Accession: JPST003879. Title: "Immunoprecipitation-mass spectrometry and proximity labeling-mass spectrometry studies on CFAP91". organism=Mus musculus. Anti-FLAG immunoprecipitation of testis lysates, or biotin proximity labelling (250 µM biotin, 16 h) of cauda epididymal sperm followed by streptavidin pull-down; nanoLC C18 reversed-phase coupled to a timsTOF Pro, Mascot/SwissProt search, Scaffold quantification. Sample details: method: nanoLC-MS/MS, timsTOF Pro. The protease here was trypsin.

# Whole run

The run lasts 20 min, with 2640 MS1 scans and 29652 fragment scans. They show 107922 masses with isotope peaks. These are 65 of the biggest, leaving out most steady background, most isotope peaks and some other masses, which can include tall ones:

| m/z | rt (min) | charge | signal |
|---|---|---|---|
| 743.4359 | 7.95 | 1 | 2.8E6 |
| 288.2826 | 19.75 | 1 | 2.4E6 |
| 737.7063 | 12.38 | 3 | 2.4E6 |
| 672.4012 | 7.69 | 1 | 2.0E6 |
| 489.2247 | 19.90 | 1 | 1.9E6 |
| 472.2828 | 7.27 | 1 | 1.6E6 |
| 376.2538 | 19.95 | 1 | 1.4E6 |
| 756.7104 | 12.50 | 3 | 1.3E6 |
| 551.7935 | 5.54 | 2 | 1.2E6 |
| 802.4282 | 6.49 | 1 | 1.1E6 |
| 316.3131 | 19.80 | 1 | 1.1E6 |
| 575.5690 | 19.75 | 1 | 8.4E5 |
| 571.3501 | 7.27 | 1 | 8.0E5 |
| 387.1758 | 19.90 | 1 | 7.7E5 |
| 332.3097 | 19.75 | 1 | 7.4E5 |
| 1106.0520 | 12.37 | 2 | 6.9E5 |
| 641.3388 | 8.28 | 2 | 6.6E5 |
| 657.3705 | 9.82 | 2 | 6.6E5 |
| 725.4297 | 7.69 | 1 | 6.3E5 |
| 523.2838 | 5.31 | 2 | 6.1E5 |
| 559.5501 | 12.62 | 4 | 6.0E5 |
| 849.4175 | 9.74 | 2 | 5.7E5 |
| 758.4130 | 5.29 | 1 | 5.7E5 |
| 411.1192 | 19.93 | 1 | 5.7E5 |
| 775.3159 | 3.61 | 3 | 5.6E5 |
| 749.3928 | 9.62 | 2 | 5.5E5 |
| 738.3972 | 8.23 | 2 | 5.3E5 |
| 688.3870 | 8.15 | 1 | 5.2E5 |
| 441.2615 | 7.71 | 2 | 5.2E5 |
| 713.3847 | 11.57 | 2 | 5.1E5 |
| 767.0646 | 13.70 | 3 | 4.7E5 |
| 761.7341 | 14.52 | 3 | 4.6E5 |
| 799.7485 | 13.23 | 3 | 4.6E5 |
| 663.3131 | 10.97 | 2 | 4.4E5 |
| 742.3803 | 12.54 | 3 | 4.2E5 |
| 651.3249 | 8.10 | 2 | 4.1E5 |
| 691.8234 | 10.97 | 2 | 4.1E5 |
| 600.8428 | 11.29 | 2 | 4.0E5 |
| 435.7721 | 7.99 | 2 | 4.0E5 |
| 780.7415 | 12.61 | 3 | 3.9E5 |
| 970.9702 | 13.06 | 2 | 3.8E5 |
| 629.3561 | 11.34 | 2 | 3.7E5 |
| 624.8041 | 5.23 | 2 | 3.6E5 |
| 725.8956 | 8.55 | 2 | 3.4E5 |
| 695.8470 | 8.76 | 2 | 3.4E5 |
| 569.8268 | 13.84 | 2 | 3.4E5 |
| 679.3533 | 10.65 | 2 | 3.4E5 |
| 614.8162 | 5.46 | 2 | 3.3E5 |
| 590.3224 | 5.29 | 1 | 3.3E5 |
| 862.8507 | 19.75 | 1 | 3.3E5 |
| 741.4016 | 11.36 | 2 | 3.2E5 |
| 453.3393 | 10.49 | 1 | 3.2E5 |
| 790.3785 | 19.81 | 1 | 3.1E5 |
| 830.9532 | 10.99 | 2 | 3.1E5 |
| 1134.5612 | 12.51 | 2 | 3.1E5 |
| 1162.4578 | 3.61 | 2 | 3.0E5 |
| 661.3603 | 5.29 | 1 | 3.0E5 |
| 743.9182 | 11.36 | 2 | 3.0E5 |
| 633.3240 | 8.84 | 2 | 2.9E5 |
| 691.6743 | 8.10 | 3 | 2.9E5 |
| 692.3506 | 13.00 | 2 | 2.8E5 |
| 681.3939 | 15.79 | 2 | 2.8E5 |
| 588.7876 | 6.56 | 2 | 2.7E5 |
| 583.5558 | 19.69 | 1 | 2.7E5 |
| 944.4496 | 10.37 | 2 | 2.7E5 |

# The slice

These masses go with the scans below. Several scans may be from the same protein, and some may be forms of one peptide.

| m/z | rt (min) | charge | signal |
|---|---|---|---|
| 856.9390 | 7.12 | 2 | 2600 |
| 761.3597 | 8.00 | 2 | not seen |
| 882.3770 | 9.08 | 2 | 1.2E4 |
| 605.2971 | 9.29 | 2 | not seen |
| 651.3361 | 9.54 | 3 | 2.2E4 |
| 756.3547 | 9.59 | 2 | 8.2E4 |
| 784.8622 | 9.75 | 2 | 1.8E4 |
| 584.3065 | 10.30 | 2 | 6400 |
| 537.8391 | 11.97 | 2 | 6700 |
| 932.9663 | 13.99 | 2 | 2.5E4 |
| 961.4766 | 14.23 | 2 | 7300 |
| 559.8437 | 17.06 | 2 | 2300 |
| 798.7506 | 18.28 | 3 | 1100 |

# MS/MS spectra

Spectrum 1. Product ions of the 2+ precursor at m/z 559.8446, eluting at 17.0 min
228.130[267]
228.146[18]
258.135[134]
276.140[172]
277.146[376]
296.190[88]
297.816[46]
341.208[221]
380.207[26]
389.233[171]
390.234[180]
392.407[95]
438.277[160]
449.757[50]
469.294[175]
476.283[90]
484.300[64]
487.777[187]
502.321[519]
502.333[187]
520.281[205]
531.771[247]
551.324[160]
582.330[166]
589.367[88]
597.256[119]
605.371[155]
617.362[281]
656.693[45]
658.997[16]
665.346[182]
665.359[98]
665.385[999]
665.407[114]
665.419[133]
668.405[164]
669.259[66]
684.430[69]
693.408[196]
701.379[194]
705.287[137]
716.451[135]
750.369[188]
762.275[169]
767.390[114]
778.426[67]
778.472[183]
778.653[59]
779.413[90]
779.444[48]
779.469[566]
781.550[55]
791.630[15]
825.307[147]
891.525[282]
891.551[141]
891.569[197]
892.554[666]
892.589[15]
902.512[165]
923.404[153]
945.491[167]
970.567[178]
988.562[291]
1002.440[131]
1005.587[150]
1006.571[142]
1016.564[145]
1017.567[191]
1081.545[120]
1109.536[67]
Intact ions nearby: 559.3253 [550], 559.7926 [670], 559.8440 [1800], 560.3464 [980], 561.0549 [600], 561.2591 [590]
Peptide: LNIIYLLEK [firm, 99%]
Source protein: Cilia- and flagella-associated protein 61 (Cfap61, Q8CEL2)
Fragment assignments:
389.23 y3
390.23 internal-IIY
502.32 y4
551.32 parent-NH3 2+
589.37 a5
617.36 b5
665.39 y5
778.47 y6
891.55 y7
988.56 y8-NH3
1005.59 y8

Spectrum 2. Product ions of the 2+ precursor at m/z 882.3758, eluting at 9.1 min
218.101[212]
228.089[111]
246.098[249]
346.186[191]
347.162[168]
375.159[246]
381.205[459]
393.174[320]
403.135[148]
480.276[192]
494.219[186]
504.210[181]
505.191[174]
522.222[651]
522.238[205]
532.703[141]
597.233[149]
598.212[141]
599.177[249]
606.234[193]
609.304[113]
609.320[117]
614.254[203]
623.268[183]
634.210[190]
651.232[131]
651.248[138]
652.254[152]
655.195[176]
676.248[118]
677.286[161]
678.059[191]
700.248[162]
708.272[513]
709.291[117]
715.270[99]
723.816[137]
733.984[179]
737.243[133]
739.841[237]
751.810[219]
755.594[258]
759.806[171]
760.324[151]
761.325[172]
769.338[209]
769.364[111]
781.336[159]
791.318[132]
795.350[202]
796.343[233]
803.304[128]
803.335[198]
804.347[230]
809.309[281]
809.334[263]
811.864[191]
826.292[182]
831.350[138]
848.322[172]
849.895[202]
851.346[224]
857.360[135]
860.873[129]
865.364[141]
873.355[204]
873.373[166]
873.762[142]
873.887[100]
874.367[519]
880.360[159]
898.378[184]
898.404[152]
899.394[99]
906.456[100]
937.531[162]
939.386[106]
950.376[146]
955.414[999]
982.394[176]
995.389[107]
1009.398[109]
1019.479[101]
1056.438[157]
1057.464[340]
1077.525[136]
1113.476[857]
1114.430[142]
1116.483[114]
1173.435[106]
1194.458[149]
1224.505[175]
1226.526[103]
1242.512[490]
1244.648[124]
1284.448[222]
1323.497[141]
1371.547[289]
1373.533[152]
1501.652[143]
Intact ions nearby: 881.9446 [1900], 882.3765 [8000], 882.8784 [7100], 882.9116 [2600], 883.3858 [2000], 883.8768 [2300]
Peptide: [+57.0215]-TSFEEGTGEC[+57.0215]EVFSK [good, 85%]; or other [speculative, 15%]
Source protein: Heat shock 70 kDa protein 4L (Hspa4l, P48722)
Fragment assignments:
375.16 b3-H2O
381.21 y3
393.17 b3
480.28 y4
494.22 a4
504.21 b4-H2O
522.22 b4
609.32 y5
651.25 b5
677.29 y12-H2O 2+
708.27 b6
759.81 y13 2+
769.36 y6
781.34 a7
791.32 b7-H2O
803.34 y14 2+
809.33 b7
848.32 b8-H2O
873.37 parent-H2O 2+
898.40 y7
955.41 y8
995.39 b9
1113.48 y10
1224.51 y11-H2O
1242.51 y11
1284.45 b11
1371.55 y12

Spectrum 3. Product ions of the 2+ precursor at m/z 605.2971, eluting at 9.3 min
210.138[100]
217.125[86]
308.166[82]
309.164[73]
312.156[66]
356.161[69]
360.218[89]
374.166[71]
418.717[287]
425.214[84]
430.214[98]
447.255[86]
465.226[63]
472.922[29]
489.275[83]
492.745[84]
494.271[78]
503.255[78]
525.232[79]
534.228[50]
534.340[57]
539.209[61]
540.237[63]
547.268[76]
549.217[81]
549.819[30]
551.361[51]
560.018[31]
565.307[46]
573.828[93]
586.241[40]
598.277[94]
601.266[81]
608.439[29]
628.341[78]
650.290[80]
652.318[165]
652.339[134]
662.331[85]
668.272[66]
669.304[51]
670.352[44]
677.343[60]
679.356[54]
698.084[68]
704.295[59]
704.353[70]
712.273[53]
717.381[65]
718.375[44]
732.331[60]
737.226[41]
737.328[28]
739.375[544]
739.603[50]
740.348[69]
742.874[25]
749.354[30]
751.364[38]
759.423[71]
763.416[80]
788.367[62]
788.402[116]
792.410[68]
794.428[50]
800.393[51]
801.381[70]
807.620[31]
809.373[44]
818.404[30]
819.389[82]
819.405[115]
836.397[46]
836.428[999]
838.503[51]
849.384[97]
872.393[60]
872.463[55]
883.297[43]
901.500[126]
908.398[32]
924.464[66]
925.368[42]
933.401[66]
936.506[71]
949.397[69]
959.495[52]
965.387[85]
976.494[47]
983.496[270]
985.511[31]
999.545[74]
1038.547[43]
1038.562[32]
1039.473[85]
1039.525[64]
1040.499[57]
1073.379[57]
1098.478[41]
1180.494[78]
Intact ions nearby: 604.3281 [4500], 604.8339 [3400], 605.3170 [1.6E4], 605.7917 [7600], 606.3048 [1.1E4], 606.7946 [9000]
Peptide: EPFPSSNYIR [firm, 99%]
Source protein: Cilia- and flagella-associated protein 61 (Cfap61, Q8CEL2)
Fragment assignments:
356.16 b3-H2O
418.72 y7 2+
565.31 y4
652.34 y5
739.38 y6
819.41 y7-NH3
836.43 y7
983.50 y8

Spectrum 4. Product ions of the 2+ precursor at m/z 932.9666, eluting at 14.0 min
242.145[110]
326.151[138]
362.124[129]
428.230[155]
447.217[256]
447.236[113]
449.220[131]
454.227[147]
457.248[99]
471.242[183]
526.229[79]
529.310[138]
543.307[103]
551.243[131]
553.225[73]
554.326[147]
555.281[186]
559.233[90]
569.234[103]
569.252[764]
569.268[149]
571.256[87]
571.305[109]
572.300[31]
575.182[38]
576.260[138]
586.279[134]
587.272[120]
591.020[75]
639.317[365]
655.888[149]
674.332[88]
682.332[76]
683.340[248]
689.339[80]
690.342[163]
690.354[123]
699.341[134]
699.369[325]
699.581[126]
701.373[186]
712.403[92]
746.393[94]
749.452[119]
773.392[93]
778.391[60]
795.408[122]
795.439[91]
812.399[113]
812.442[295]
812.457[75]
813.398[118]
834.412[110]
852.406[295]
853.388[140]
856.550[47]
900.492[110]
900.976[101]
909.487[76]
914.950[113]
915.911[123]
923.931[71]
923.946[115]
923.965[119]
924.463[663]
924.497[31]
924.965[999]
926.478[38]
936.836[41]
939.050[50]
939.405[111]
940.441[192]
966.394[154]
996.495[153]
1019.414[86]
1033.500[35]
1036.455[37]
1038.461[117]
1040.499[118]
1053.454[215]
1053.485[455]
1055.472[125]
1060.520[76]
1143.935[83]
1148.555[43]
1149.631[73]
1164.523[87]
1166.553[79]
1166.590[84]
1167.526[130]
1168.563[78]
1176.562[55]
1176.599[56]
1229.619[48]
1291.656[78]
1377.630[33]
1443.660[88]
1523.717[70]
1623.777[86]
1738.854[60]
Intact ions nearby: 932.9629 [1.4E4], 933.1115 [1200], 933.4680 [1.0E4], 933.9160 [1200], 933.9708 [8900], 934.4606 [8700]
Peptide: QLTQDLLNSYIENEGK [firm, 99%]
Source protein: Heat shock 70 kDa protein 4L (Hspa4l, P48722)
Fragment assignments:
242.15 b2
447.22 y4
454.23 b4-NH3
559.23 y5-NH3
569.25 b5-NH3
576.26 y5
586.28 b5
682.33 b6-NH3
689.34 y6
699.37 b6
795.44 b7-NH3
812.40 y14 2+
812.46 b7
834.41 y7-H2O
852.41 y7
923.97 parent-H2O 2+
924.46 parent-NH3 2+
924.97 parent-NH3 2+ 13C
926.48 b8
996.50 b9-NH3
1036.46 y9-NH3
1053.49 y9
1148.56 y10-H2O
1166.55 y10
1176.60 b10
1377.63 y12-NH3
1623.78 y14

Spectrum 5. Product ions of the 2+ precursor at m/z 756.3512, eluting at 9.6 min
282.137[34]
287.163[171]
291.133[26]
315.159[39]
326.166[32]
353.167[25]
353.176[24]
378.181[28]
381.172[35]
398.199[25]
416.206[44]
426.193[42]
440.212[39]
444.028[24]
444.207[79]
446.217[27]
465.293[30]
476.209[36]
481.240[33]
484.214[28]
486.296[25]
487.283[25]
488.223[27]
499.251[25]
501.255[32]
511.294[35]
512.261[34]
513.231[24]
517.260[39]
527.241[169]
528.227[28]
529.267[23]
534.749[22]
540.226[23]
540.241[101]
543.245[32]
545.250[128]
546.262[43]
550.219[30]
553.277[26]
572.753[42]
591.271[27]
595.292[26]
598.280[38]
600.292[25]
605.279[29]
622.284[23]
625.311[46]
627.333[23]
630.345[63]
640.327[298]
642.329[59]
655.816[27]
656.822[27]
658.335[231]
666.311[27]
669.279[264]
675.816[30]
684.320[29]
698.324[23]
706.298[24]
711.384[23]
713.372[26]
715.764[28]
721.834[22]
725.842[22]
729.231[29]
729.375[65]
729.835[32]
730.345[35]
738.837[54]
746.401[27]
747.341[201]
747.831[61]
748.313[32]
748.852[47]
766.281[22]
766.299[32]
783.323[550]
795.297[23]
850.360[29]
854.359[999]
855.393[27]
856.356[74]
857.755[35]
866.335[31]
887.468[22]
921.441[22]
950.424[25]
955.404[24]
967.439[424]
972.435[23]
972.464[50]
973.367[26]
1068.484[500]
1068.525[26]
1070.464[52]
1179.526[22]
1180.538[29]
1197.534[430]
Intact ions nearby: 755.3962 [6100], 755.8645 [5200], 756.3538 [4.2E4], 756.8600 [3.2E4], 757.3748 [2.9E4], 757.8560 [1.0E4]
Peptide: SGGIETIANEYSDR [firm, 99%]
Source protein: Heat shock 70 kDa protein 4L (Hspa4l, P48722)
Fragment assignments:
315.16 b4
426.19 b5-H2O
444.21 b5
517.26 a6
527.24 b6-H2O
534.75 y9 2+
540.24 y4
545.25 b6
630.35 a7
640.33 b7-H2O
655.82 y11 2+
658.34 b7
669.28 y5
675.82 y12-NH3 2+
684.32 y12 2+
729.38 b8
747.34 parent-H2O 2+
747.83 parent-NH3 2+
766.30 y6-NH3
783.32 y6
854.36 y7
950.42 y8-NH3
967.44 y8
972.46 b10
1068.48 y9
1179.53 y10-H2O
1180.54 y10-H2O 13C
1197.53 y10

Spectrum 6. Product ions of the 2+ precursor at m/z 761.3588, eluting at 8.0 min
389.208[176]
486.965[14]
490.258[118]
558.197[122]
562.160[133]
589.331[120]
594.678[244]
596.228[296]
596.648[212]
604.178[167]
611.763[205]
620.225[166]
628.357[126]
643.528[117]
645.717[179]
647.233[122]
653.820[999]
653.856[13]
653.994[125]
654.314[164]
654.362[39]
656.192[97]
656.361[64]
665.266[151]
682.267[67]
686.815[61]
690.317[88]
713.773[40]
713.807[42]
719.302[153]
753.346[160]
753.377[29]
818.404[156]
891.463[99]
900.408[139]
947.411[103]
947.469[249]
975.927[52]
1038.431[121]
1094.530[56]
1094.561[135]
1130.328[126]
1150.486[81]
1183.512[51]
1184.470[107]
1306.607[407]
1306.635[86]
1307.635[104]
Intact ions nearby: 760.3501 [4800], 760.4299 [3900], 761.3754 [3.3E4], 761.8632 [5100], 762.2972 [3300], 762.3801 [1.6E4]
Peptide: SQPDFGSDVVTGNAK [firm, 99%]
Source protein: Cilia- and flagella-associated protein 61 (Cfap61, Q8CEL2)
Fragment assignments:
389.21 y4
490.26 y5
589.33 y6
653.82 y13 2+
719.30 b7
947.47 y10
1094.56 y11
1306.64 y13
1307.64 y13 13C

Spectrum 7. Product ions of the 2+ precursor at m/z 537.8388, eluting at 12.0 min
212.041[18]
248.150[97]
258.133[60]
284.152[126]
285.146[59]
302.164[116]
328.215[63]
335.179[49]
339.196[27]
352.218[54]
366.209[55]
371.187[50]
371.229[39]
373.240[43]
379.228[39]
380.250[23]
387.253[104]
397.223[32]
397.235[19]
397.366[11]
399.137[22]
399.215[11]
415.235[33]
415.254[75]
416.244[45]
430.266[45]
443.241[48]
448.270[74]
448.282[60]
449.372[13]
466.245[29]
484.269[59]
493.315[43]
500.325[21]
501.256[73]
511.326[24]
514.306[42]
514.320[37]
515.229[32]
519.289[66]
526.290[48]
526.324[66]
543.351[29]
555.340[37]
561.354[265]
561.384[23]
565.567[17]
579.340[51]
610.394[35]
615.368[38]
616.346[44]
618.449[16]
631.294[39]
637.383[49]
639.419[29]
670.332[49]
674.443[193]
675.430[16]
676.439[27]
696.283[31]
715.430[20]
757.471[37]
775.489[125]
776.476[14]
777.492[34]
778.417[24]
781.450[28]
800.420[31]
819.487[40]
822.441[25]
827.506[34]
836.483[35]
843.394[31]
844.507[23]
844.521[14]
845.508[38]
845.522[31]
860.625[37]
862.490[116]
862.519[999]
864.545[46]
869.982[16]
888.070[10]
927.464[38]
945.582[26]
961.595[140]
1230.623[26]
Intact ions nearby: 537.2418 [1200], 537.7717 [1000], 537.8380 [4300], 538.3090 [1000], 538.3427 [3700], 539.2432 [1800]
Peptide: LVSTLLLSTK [firm, 99%]
Source protein: Cilia- and flagella-associated protein 61 (Cfap61, Q8CEL2)
Fragment assignments:
415.25 internal-STLL
430.27 y4-H2O
448.28 y4
514.32 b5
543.35 y5-H2O
561.35 y5
674.44 y6
757.47 y7-H2O
775.49 y7
844.51 y8-H2O
845.51 y8-NH3
862.52 y8
961.60 y9

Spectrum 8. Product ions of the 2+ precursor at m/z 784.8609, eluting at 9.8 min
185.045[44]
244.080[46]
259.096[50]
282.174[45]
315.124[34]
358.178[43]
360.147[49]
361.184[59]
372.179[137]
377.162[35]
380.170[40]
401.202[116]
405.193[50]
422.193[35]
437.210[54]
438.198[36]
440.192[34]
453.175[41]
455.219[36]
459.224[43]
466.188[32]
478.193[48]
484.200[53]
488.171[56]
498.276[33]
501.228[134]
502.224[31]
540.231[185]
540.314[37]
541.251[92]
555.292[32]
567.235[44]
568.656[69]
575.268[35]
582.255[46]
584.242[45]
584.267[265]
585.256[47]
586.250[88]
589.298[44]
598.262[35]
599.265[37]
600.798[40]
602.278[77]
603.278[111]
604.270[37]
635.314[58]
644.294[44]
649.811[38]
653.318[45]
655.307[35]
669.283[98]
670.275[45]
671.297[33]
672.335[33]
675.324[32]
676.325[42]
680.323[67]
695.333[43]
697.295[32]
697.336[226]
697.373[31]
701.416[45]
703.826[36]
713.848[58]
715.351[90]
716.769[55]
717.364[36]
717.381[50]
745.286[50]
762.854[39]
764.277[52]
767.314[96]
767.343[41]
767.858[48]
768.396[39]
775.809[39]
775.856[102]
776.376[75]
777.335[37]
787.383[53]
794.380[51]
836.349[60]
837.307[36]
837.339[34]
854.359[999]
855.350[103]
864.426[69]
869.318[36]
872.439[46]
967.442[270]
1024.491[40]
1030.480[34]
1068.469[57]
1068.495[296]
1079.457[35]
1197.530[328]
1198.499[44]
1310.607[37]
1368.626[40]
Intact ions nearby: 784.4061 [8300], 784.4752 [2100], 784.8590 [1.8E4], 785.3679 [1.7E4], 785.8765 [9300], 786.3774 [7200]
Against scan 5, the neutral mass is about 57.02 Da heavier. Shared peaks include that scan's y4, y5, y7, y8, y9 and y10. Moved by the same mass: that scan's b4 to 372.18, b5 to 501.23, b6 to 602.28, b7 to 715.35.
Peptide: [+57.0215]-SGGIETIANEYSDR [fair, 75%]; or other [speculative, 25%]
Source protein: Heat shock 70 kDa protein 4L (Hspa4l, P48722), if the peptide is right
Fragment assignments:
360.15 y3-NH3
372.18 b4
401.20 internal-GIET
478.19 internal-ANEY
501.23 b5
540.23 y4
584.27 b6-H2O
599.27 y10 2+
602.28 b6
669.28 y5
675.32 y12-H2O 2+
697.34 b7-H2O
703.83 y13-H2O 2+
715.35 b7
768.40 b8-H2O
775.86 parent-H2O 2+
836.35 y7-H2O
837.34 y7-NH3
854.36 y7
967.44 y8
1068.50 y9
1197.53 y10
1310.61 y11

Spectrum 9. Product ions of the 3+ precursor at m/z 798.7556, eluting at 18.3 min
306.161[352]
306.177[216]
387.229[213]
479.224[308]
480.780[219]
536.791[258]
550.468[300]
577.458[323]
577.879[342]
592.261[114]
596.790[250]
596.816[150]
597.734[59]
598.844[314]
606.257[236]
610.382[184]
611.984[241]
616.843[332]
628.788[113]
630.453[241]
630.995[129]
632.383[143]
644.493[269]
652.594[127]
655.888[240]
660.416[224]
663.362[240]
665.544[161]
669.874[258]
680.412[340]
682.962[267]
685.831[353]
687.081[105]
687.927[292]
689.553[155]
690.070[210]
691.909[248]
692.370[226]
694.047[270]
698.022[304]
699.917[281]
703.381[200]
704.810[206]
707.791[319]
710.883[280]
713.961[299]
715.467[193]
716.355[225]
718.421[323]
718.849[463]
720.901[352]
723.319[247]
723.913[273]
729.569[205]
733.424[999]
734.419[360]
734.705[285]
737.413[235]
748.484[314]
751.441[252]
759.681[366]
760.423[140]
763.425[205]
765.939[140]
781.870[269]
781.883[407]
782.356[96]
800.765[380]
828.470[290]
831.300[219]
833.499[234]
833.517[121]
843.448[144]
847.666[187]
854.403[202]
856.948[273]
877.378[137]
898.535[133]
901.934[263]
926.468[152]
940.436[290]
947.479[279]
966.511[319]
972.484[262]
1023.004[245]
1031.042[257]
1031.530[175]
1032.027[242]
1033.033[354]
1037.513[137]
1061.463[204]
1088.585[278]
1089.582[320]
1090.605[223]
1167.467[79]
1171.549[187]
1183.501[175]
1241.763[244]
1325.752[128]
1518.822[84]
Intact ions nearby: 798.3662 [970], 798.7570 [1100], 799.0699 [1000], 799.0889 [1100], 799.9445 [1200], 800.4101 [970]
Peptide: [+57.0215]-YLEEERPFAIEQVTGMLLAK [fair, 70%]; or other [speculative, 30%]
Source protein: Heat shock 70 kDa protein 4L (Hspa4l, P48722), if the peptide is right
Fragment assignments:
306.18 a2
479.22 b7-NH3 2+
480.78 y9 2+
536.79 y10-NH3 2+
592.26 b4
596.79 b9 2+
632.38 y6
710.88 y13 2+
733.42 y7
781.88 b12 2+
828.47 y15-H2O 2+
901.93 b15-NH3 2+
966.51 y17 2+
1031.04 y18 2+
1089.58 y10

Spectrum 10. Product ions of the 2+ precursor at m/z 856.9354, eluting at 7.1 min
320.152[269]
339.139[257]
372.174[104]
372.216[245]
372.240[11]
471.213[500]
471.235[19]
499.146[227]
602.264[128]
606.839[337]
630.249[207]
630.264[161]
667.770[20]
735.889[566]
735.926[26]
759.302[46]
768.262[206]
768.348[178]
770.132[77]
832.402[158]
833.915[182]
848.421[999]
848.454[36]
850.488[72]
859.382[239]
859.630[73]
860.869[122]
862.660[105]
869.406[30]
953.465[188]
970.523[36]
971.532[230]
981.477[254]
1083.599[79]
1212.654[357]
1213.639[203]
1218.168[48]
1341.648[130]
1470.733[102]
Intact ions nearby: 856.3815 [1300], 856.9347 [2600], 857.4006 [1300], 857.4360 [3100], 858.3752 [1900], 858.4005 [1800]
Peptide: LEEEEINLNEKPQK [good, 90%]
Source protein: Cilia- and flagella-associated protein 61 (Cfap61, Q8CEL2)
Fragment assignments:
372.17 b3
602.26 a5
606.84 y10 2+
630.26 b5
735.89 y12 2+
848.42 parent-NH3 2+
953.47 b8-NH3
970.52 y8
1083.60 y9
1212.65 y10
1341.65 b11
1470.73 y12

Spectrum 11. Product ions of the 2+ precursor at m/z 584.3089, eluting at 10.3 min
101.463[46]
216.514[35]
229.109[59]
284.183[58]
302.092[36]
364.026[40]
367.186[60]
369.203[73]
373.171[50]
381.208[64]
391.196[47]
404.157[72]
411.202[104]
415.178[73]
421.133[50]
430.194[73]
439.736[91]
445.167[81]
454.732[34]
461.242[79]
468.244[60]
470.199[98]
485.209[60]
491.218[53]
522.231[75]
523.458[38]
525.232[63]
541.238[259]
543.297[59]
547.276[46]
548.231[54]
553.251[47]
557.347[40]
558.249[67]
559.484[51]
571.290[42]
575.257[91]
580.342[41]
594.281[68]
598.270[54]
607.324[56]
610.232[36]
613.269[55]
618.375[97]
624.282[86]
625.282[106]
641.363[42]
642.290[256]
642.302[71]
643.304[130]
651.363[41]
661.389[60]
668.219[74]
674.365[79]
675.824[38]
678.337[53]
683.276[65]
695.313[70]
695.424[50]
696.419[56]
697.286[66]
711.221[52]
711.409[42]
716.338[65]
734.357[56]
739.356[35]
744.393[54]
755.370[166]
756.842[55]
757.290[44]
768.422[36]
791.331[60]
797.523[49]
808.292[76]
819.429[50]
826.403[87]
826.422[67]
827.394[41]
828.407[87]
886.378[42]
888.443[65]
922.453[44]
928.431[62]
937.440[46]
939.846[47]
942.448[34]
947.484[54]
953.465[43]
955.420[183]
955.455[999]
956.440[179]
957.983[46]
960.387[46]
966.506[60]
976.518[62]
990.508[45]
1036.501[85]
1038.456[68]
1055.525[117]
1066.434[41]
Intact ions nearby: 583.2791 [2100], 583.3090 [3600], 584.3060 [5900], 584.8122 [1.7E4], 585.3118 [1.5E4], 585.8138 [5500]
Peptide: LVEAITC[+57.0215]FSK [firm, 99%]
Source protein: Cilia- and flagella-associated protein 61 (Cfap61, Q8CEL2)
Fragment assignments:
381.21 y3
541.24 y4
624.28 y5-H2O
642.29 y5
755.37 y6
826.42 y7
937.44 y8-H2O
955.46 y8
1036.50 y9-H2O

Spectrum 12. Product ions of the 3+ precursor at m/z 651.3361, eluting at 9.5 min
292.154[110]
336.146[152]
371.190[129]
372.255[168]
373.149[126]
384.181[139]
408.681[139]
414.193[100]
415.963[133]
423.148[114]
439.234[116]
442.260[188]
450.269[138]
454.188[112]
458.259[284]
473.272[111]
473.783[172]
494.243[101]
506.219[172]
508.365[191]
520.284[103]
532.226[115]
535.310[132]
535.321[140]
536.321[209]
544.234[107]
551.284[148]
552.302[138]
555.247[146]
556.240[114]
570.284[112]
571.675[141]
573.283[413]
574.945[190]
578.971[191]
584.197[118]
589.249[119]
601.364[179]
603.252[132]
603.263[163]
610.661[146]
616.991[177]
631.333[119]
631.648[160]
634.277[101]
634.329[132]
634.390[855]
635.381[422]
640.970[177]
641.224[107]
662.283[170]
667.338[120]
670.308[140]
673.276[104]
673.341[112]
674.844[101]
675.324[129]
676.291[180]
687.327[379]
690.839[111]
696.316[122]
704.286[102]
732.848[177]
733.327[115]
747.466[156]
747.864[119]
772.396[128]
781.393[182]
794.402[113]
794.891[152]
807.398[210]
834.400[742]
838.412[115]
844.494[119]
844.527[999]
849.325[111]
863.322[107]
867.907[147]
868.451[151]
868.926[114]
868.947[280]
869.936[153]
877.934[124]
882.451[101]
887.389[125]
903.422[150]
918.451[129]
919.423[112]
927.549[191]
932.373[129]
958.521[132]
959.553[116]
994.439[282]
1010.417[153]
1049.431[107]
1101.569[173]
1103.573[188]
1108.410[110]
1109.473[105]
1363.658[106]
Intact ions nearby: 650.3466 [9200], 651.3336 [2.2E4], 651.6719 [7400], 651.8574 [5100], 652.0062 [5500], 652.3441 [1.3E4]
Peptide: SKELDNFC[+57.0215]NPIVYKPK [firm, 99%]
Source protein: Heat shock 70 kDa protein 4L (Hspa4l, P48722)
Fragment assignments:
372.26 y3
458.26 b4
473.27 internal-PIVY
535.32 y4
551.28 y9-NH3 2+
573.28 b5
601.36 internal-PIVYK
603.26 b10 2+
634.39 y5
670.31 b6-NH3
687.33 b6
747.47 y6
747.86 y12 2+
834.40 b7
844.53 y7
868.95 y14 2+
994.44 b8
1101.57 y9-NH3

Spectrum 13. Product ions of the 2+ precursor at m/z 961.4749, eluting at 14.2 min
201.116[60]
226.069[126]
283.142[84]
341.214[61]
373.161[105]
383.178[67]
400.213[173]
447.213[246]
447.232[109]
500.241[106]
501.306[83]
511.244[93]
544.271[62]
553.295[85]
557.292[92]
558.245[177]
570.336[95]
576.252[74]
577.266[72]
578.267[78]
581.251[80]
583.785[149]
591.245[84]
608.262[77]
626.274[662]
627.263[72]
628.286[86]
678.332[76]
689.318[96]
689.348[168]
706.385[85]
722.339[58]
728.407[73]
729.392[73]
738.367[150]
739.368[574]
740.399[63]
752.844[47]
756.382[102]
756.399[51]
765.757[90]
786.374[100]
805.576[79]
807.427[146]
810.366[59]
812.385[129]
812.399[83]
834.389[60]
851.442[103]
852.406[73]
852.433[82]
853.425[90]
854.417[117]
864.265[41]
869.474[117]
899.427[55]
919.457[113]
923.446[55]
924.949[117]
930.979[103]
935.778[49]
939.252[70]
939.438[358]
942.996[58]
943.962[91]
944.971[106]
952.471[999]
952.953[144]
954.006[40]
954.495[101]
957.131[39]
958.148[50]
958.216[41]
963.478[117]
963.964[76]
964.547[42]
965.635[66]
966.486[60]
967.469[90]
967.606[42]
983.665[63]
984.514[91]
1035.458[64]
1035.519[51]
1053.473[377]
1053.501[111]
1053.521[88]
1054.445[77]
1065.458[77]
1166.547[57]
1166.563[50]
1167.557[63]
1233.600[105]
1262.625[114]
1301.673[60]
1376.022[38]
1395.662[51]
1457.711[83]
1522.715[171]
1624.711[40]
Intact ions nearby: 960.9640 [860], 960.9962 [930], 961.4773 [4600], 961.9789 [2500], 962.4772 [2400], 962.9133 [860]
Relative to scan 4, this peptide measures about 57.02 Da heavier. Shared peaks include that scan's y4, y5, y6, y7, y9, y10 and y14 2+. Shifted by that mass: scan 4's b6 to 756.38, b7 to 869.47, b10 to 1233.60.
Peptide: [+57.0215]-QLTQDLLNSYIENEGK [tentative, 55%]; or other [tentative, 45%]
Source protein: Heat shock 70 kDa protein 4L (Hspa4l, P48722), if the peptide is right
Fragment assignments:
341.21 internal-LLN
400.21 b3
447.21 y4
511.24 b4-NH3
558.25 y5-H2O
576.25 y5
583.79 y10 2+
626.27 b5-NH3
689.32 y12-NH3 2+
689.35 y6
738.37 b6-H2O
739.37 b6-NH3
756.38 b6
812.40 y14 2+
834.39 y7-H2O
851.44 b7-H2O
852.41 y7
852.43 b7-NH3
869.47 b7
939.44 y8
952.47 parent-H2O 2+
952.95 parent-NH3 2+
966.49 b8-NH3
1035.46 y9-H2O
1053.47 y9
1053.52 b9-NH3
1166.56 y10
1167.56 y10 13C
1233.60 b10
1262.63 y11-NH3
1457.71 b12-H2O
1522.72 y13

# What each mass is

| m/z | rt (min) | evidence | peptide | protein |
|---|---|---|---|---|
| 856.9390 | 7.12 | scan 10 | LEEEEINLNEKPQK | Cfap61 |
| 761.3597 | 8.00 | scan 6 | SQPDFGSDVVTGNAK | Cfap61 |
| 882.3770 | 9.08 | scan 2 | [+57.0215]-TSFEEGTGEC[+57.0215]EVFSK | Hspa4l |
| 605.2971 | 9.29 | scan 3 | EPFPSSNYIR | Cfap61 |
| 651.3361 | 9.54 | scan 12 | SKELDNFC[+57.0215]NPIVYKPK | Hspa4l |
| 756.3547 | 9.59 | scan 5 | SGGIETIANEYSDR | Hspa4l |
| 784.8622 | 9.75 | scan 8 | [+57.0215]-SGGIETIANEYSDR (uncertain) | Hspa4l, if the peptide is right |
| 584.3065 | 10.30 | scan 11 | LVEAITC[+57.0215]FSK | Cfap61 |
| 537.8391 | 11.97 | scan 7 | LVSTLLLSTK | Cfap61 |
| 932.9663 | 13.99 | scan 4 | QLTQDLLNSYIENEGK | Hspa4l |
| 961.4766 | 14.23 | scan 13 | [+57.0215]-QLTQDLLNSYIENEGK (uncertain) | Hspa4l, if the peptide is right |
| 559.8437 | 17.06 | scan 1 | LNIIYLLEK | Cfap61 |
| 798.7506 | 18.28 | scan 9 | [+57.0215]-YLEEERPFAIEQVTGMLLAK (uncertain) | Hspa4l, if the peptide is right |

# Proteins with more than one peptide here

- Scans 1, 3, 6, 7, 10 and 11: 6 peptides of Cilia- and flagella-associated protein 61 (Cfap61, Q8CEL2). These scans cover residues 42-50, 495-504, 1083-1097, 1111-1130 and 1200-1213 of its 1252 residues.
- Scans 2, 4, 5 and 12: 4 peptides of Heat shock 70 kDa protein 4L (Hspa4l, P48722). These scans cover residues 20-33, 408-422, 591-606 and 775-790 of its 838 residues. Scans 8, 9 and 13 may belong here too.